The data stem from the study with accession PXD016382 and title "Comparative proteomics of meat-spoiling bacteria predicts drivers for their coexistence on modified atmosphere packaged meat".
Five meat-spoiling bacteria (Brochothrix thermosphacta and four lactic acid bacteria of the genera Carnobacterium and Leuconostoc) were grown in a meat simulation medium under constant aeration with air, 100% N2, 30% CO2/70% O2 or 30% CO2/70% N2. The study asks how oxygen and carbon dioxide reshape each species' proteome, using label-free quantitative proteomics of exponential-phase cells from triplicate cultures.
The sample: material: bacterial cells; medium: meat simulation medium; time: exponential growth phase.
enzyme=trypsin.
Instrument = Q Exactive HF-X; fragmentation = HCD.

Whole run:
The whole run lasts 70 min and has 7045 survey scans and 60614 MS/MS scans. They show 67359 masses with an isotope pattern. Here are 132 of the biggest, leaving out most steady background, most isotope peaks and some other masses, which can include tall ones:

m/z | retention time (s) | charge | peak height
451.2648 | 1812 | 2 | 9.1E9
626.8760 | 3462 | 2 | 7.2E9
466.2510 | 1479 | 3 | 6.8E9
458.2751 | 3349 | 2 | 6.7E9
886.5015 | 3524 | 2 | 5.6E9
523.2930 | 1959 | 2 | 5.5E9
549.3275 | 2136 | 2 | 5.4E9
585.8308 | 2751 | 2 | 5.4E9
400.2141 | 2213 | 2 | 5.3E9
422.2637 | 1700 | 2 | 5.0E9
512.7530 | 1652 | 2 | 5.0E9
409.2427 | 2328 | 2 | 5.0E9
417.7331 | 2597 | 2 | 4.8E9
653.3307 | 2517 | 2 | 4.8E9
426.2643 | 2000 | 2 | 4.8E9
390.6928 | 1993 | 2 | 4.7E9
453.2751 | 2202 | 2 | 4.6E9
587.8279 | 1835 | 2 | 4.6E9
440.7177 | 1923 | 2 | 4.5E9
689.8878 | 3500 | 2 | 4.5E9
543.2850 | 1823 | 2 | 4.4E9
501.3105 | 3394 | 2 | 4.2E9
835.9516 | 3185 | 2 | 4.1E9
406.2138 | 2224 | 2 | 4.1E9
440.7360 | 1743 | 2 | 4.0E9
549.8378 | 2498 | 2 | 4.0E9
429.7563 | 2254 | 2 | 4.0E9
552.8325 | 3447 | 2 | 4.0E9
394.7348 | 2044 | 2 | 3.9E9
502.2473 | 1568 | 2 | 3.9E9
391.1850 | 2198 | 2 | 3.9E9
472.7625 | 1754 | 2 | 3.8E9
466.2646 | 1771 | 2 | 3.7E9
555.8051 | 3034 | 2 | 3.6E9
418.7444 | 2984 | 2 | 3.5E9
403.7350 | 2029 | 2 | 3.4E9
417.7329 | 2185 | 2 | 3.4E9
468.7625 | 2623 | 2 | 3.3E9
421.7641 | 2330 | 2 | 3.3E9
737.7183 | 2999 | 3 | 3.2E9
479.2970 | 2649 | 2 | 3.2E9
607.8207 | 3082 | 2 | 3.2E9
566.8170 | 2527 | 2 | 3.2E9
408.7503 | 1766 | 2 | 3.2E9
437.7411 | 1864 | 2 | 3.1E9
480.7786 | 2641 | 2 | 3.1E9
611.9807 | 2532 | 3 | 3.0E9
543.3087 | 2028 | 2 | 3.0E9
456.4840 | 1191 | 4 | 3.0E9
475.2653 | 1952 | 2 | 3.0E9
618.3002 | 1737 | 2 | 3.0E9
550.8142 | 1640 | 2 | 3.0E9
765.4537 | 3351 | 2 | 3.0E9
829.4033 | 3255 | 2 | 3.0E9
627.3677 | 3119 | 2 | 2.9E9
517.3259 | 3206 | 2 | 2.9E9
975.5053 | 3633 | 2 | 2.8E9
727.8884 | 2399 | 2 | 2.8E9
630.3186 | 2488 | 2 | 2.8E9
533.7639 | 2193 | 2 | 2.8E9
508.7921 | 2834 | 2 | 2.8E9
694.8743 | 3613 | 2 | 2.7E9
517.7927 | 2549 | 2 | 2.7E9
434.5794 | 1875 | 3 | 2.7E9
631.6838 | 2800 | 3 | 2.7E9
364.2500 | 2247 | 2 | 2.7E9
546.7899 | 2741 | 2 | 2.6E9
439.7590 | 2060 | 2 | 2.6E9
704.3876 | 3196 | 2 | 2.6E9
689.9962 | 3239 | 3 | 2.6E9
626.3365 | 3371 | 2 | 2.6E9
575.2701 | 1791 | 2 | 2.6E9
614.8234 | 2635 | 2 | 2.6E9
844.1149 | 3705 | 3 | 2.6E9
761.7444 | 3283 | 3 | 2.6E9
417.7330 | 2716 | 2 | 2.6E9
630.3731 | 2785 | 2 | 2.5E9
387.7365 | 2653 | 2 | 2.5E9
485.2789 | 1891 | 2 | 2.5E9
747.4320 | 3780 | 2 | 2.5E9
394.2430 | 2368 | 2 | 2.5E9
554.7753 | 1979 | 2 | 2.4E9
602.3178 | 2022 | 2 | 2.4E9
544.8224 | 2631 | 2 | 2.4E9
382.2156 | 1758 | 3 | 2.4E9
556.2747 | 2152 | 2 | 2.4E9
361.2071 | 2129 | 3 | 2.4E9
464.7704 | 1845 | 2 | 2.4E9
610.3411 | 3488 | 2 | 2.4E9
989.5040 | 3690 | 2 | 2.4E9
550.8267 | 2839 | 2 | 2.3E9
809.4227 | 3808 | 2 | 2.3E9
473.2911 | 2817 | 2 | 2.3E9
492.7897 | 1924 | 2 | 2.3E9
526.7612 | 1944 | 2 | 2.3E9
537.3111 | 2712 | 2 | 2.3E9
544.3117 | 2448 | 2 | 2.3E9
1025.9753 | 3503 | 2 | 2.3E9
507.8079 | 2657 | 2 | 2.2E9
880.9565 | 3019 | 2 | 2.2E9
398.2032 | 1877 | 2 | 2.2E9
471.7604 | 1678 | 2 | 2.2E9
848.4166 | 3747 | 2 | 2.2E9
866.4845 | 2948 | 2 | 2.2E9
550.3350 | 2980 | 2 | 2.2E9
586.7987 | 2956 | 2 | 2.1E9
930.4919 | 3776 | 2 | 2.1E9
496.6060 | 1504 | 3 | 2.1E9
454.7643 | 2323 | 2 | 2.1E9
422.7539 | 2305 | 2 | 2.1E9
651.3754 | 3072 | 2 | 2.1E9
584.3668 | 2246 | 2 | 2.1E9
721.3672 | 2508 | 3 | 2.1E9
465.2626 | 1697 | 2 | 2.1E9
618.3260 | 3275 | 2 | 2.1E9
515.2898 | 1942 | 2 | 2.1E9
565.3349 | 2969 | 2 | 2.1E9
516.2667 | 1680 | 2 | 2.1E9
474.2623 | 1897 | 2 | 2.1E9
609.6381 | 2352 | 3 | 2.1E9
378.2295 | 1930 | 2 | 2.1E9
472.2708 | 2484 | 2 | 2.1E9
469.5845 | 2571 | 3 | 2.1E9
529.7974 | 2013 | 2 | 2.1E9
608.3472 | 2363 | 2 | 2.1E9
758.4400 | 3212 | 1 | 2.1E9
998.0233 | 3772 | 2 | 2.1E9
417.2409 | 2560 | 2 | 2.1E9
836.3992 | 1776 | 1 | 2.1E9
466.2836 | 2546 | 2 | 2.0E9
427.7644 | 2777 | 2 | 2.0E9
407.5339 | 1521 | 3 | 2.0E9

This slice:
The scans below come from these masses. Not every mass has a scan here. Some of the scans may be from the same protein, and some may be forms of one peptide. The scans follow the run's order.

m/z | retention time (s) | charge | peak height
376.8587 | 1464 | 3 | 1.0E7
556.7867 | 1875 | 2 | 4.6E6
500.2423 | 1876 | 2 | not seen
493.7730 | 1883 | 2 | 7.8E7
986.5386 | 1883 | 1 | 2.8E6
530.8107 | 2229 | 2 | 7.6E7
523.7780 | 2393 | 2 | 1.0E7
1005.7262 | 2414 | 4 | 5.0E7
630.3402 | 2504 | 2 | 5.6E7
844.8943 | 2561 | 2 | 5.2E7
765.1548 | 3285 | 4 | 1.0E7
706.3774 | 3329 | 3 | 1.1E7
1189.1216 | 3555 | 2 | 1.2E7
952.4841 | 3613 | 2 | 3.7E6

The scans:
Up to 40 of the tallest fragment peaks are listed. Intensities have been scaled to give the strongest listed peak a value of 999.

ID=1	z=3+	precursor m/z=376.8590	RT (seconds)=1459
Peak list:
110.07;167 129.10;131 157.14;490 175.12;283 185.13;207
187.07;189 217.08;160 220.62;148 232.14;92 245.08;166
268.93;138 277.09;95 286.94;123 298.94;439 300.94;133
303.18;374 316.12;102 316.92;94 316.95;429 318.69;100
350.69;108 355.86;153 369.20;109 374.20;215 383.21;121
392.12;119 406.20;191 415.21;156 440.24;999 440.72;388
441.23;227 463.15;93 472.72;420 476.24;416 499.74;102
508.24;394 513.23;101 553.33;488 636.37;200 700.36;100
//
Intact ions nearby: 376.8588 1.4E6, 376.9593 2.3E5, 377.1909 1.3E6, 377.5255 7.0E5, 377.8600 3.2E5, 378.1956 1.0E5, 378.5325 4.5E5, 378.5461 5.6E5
Rank 1: LADEM(+15.99)IHQR
Confidence: secure, 99%
From: Ribonucleoside-diphosphate reductase (nrdE, A0A9Q3XV17)
Ions assigned: y3+ 440.24, a2+ 157.14, y4+ 553.33, y7++ 472.72, y8-CH4SO++ 476.24, y8++ 508.24, y7-CH4SO++ 440.72, y2+ 303.18, y1+ 175.12, b2+ 185.13, y5-CH4SO+ 636.37, y6-H2O++ 406.20, int(AD) 187.07, imm(H) 110.07, int(DE) 245.08, int(DE-CO) 217.08, y6++ 415.21, y3++ 220.62, y6-CH4SO++ 383.21, int(DEM(+15.99)) 392.12, y5++ 350.69, int(ADE) 316.12, y5-CH4SO++ 318.69, y5+ 700.36, int(EM(+15.99)) 277.09, int(ADEM(+15.99)) 463.15

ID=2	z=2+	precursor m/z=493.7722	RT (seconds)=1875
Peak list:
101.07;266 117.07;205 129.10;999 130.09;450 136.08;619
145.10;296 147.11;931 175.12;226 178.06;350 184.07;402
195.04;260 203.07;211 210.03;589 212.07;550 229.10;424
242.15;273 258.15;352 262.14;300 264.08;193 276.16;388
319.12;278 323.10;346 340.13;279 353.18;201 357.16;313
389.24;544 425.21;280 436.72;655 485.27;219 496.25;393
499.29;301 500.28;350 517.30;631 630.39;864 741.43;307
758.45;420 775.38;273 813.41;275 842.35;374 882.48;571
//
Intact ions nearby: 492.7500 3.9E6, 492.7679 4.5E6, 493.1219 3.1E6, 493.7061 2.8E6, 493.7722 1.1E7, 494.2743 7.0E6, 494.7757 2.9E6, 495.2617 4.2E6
Rank 1: NNQIQLEK
Confidence: secure, 99%
From: Ribonucleoside-diphosphate reductase (nrdE, A0A9Q3XV17)
Ions assigned: y1-H2O+ 129.10, y1+ 147.11, y5+ 630.39, y4+ 517.30, b2-NH3+ 212.07, y3+ 389.24, y1-NH3+ 130.09, b2+ 229.10, y6+ 758.45, y2+ 276.16, y2-H2O+ 258.15, y4-NH3+ 500.28, b3+ 357.16, y6-NH3+ 741.43, y4-H2O+ 499.29, b3-NH3+ 340.13, int(QI) 242.15, imm(Q) 101.07

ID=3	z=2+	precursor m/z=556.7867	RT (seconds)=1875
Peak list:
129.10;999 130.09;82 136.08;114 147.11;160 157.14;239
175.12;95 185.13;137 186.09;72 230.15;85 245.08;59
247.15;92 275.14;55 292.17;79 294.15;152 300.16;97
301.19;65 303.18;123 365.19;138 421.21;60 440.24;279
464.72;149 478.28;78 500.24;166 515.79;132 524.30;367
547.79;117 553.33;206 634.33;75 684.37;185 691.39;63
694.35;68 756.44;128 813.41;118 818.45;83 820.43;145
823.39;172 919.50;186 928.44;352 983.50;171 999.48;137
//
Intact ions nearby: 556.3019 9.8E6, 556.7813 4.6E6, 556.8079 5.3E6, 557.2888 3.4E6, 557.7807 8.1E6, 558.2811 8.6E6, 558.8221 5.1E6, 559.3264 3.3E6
Against scan 1, the neutral mass is about 16.00 Da lighter. Shared peaks include scan 1's b2+, y1+, y2+, y3+ and y4+. Moved by the same mass, divided by the ion's charge: scan 1's y5+ to 684.37, y7++ to 464.72, y8++ to 500.24.
Rank 1: LADEMIHQR
Confidence: secure, 99%
From: Ribonucleoside-diphosphate reductase (nrdE, A0A9Q3XV17)
Ions assigned: y7+ 928.44, y3+ 440.24, a2+ 157.14, y4+ 553.33, y5+ 684.37, y8++ 500.24, y7++ 464.72, b2+ 185.13, y8+ 999.48, y2+ 303.18, y6+ 813.41, b3+ 300.16, y1+ 175.12

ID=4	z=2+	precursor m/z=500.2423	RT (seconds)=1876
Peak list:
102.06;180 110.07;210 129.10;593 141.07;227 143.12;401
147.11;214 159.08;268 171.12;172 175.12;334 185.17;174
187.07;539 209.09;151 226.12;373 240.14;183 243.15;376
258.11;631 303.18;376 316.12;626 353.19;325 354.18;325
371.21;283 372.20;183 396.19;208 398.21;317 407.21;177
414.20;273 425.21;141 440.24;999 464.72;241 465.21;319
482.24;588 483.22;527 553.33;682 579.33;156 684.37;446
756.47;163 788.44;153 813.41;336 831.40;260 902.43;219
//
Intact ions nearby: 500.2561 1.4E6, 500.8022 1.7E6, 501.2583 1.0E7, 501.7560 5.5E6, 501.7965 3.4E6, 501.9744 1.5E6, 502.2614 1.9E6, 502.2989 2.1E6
Relative to scan 3, this peptide measures about 113.09 Da lighter. The peaks in common include scan 3's y1+, y2+, y3+, y4+, y5+, y6+ and y7++. Moved by the same mass: that scan's b3+ to 187.07 (b2+ here).
Rank 1: ADEMIHQR
Confidence: secure, 99%
From: Ribonucleoside-diphosphate reductase (nrdE, A0A9Q3XV17)
Ions assigned: y3+ 440.24, y4+ 553.33, b3+ 316.12, b2+ 187.07, y5+ 684.37, y2+ 303.18, y6+ 813.41, y1+ 175.12, y6-H2O++ 398.21, a2+ 159.08, y7++ 464.72, imm(H) 110.07, imm(E) 102.06, y6++ 407.21

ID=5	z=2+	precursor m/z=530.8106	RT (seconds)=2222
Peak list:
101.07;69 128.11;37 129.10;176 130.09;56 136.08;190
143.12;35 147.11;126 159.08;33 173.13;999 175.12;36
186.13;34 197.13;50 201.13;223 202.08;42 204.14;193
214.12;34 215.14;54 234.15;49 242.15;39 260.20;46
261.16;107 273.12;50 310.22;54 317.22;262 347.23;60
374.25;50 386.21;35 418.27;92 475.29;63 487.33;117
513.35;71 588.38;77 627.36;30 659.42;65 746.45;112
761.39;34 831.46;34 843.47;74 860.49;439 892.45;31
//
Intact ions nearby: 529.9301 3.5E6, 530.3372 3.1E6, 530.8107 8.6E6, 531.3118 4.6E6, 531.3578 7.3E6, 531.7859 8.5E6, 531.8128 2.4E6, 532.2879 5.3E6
Rank 1: TVNSALQLSK
Confidence: secure, 99%
From: Ribonucleoside-diphosphate reductase (nrdE, A0A9Q3XV17)
Ions assigned: a2+ 173.13, y8+ 860.49, b2+ 201.13, y1-H2O+ 129.10, y1+ 147.11, y7+ 746.45, y5+ 588.38, y8-NH3+ 843.47, imm(Q) 101.07, y6+ 659.42, y4+ 475.29, y3+ 347.23, y1-NH3+ 130.09, int(NSA) 273.12, y2+ 234.15, int(NS) 202.08, int(LQ) 242.15, int(NSAL) 386.21, int(VN-CO) 186.13, int(VN) 214.12, int(SA) 159.08

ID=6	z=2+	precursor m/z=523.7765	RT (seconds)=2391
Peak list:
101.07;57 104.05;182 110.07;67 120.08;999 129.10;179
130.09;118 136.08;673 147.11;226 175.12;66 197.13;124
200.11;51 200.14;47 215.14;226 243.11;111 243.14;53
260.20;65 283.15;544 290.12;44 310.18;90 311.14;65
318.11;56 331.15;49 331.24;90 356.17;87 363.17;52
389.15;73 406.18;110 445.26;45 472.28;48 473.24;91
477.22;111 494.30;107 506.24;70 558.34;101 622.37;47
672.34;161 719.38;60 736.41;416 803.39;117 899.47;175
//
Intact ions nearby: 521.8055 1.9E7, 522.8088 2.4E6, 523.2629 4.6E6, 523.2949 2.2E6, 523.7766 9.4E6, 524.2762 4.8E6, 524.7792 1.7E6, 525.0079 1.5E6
Rank 1: FYNQYALK
Confidence: secure, 99%
From: Ribonucleoside-diphosphate reductase (nrdE, A0A9Q3XV17)
Ions assigned: imm(F) 120.08, imm(Y) 136.08, a2+ 283.15, y6+ 736.41, y1+ 147.11, y1-H2O+ 129.10, y7+ 899.47, y1-NH3+ 130.09, int(NQ) 243.11, int(NQYA) 477.22, int(YNQ) 406.18, y4+ 494.30, y3+ 331.24, b2+ 311.14, y2+ 260.20, y6-NH3+ 719.38, imm(Q) 101.07, int(QYA) 363.17, y5+ 622.37

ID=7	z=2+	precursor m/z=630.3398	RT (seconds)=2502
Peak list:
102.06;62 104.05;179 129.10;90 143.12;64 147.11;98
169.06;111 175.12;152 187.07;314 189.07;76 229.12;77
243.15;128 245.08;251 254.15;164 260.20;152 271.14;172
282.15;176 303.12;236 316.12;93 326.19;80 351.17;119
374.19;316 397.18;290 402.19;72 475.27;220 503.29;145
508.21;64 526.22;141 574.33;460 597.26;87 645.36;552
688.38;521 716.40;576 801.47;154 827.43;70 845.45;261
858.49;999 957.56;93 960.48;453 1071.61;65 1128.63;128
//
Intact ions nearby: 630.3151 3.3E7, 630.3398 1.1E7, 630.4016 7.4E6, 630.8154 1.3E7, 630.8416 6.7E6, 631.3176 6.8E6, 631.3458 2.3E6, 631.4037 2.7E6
Rank 1: MGGGVGINVSNVR
Confidence: secure, 99%
From: Ribonucleoside-diphosphate reductase (nrdE, A0A9Q3XV17)
Ions assigned: y8+ 858.49, y6+ 688.38, a5+ 374.19, b4+ 303.12, y4+ 475.27, imm(M) 104.05, int(GGGV) 271.14, y7+ 801.47, y1+ 175.12, y12+ 1128.63, y9+ 957.56, b2+ 189.07, b5+ 402.19, y11+ 1071.61
Apparently also in the isolation window: EGLDEAAANELK, charge 2, m/z 630.32; its peaks: y1+ 147.11, b2+ 187.07, y2+ 260.20, y4+ 503.29, y5+ 574.33, y6+ 645.36, y7+ 716.40, y8+ 845.45, y9+ 960.48

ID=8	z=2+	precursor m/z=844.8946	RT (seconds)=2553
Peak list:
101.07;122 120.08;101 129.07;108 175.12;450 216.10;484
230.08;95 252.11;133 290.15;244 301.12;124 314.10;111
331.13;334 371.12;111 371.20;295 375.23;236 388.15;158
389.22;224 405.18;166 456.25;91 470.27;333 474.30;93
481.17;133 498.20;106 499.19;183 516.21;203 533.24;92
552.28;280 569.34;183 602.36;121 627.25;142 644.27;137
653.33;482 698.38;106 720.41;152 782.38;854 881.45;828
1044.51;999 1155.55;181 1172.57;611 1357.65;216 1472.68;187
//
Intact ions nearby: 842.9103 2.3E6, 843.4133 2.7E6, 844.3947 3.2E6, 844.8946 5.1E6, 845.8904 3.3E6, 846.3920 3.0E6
Rank 1: TNDGQQYVETYVDR via the M+1 peak
Confidence: secure, 99%
From: Ribonucleoside-diphosphate reductase (nrdE, A0A9Q3XV17)
Ions assigned: y8+ 1044.51, y6+ 782.38, y7+ 881.45, y9+ 1172.57, b2+ 216.10, y5+ 653.33, y1+ 175.12, b3+ 331.13, y4+ 552.28, y2+ 290.15, y3+ 389.22, y11+ 1357.65, b5+ 516.21, y12+ 1472.68, b5-NH3+ 499.19, y9-NH3+ 1155.55, b4+ 388.15, b6-NH3+ 627.25, b6+ 644.27, int(DGQ) 301.12, imm(Q) 101.07, b4-NH3+ 371.12, b3-NH3+ 314.10, b5-H2O+ 498.20, int(ND) 230.08

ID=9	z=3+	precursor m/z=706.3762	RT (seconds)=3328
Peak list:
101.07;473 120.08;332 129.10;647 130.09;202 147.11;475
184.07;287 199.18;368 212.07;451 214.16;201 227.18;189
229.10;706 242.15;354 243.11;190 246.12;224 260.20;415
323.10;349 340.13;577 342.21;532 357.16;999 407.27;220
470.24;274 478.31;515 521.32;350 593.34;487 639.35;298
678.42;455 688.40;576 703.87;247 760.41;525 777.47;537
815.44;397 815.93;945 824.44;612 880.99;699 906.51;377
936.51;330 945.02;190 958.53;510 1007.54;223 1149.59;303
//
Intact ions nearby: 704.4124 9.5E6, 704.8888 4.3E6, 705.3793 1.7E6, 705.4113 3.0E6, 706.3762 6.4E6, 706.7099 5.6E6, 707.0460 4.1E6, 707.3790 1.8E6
Compared with scan 2, the neutral mass is about 1130.58 Da heavier. The peaks in common include scan 2's b2+, b3+ and y1+.
Rank 1: NNQIQLEKDQEALDAFLK
Confidence: secure, 99%
From: Ribonucleoside-diphosphate reductase (nrdE, A0A9Q3XV17)
Ions assigned: b3+ 357.16, y14-NH3++ 815.93, b2+ 229.10, y15++ 880.99, y1-H2O+ 129.10, y14++ 824.44, b3-NH3+ 340.13, y7+ 777.47, y13++ 760.41, y4+ 478.31, y5+ 593.34, y1+ 147.11, imm(Q) 101.07, b2-NH3+ 212.07, y2+ 260.20, y14-H2O++ 815.44, y8+ 906.51, int(QI) 242.15, imm(F) 120.08, y16-NH3++ 936.51, y10+ 1149.59, y11++ 639.35, b4+ 470.24, y12++ 703.87, y3+ 407.27, y1-NH3+ 130.09, int(QI-CO) 214.16, int(NQ) 243.11, y16++ 945.02

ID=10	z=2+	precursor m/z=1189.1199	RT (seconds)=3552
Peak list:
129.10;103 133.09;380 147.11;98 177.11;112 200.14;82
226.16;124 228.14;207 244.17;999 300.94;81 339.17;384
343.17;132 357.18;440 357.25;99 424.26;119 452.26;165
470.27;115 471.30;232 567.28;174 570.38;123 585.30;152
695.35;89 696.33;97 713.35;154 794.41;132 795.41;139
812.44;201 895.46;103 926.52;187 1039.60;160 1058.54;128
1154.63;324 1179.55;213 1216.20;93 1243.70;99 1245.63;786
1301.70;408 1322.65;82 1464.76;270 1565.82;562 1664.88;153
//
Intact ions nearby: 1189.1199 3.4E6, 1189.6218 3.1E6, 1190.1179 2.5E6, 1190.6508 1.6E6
Rank 1: ELNLDQVTYFDLNNQVNIPK
Confidence: secure, 99%
From: Ribonucleoside-diphosphate reductase (nrdE, A0A9Q3XV17)
Ions assigned: y2+ 244.17, y13+ 1565.82, b3+ 357.18, y11+ 1301.70, b3-H2O+ 339.17, y10+ 1154.63, y12+ 1464.76, y4+ 471.30, int(LN) 228.14, y8+ 926.52, b5-H2O+ 567.28, b4-H2O+ 452.26, y9+ 1039.60, b6+ 713.35, y14+ 1664.88, b5+ 585.30, b7-NH3+ 795.41, int(NLD) 343.17, b7-H2O+ 794.41, y2-H2O+ 226.16, int(VNIP) 424.26, b4+ 470.27, b8-H2O+ 895.46, y1-H2O+ 129.10, y3+ 357.25, y1+ 147.11, b6-NH3+ 696.33, b6-H2O+ 695.35, int(LN-CO) 200.14

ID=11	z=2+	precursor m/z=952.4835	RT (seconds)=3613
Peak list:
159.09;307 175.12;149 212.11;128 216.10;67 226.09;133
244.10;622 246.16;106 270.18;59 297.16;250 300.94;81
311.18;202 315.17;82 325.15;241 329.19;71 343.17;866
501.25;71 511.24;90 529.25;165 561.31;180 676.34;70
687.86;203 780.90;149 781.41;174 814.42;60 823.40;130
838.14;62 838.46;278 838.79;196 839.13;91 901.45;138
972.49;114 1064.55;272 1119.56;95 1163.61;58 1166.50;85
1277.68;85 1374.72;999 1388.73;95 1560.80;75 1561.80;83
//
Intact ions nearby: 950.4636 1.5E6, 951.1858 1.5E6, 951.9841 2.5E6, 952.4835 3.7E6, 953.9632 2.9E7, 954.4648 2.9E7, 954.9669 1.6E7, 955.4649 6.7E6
Rank 1: ENVWPNVIQFDSLADR via the M+1 peak
Confidence: secure, 99%
From: Ribonucleoside-diphosphate reductase (nrdE, A0A9Q3XV17)
Ions assigned: y12+ 1374.72, b3+ 343.17, b2+ 244.10, imm(W) 159.09, y9+ 1064.55, b3-H2O+ 325.15, y12++ 687.86, int(PNV) 311.18, y5+ 561.31, y13++ 13C 781.41, b4+ 529.25, y13++ 780.90, y1+ 175.12, b2-H2O+ 226.09, y7+ 823.40, int(PN) 212.11, b4-H2O+ 511.24, y11+ 1277.68, y13+ 13C 1561.80, a3+ 315.17, y13+ 1560.80, a4+ 501.25, y6+ 676.34, a2+ 216.10, y10+ 1163.61

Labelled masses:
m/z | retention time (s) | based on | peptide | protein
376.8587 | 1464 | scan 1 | LADEM(+15.99)IHQR | nrdE
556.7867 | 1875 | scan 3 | LADEMIHQR | nrdE
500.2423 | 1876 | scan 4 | ADEMIHQR | nrdE
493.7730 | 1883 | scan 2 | NNQIQLEK | nrdE
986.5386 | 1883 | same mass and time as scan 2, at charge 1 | NNQIQLEK | nrdE
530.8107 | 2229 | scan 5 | TVNSALQLSK | nrdE
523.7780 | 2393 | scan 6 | FYNQYALK | nrdE
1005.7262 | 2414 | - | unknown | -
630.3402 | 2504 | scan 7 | MGGGVGINVSNVR | nrdE
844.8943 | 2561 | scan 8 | TNDGQQYVETYVDR via the M+1 peak | nrdE
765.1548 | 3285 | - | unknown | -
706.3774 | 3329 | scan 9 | NNQIQLEKDQEALDAFLK | nrdE
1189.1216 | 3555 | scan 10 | ELNLDQVTYFDLNNQVNIPK | nrdE
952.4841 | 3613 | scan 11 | ENVWPNVIQFDSLADR via the M+1 peak | nrdE

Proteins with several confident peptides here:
- Scans 1, 2, 3, 4, 5, 6, 7, 8, 9, 10 and 11: 10 peptides of Ribonucleoside-diphosphate reductase (nrdE, A0A9Q3XV17). These scans cover residues 5-58, 104-125, 144-152 and 189-211 of its 723 residues.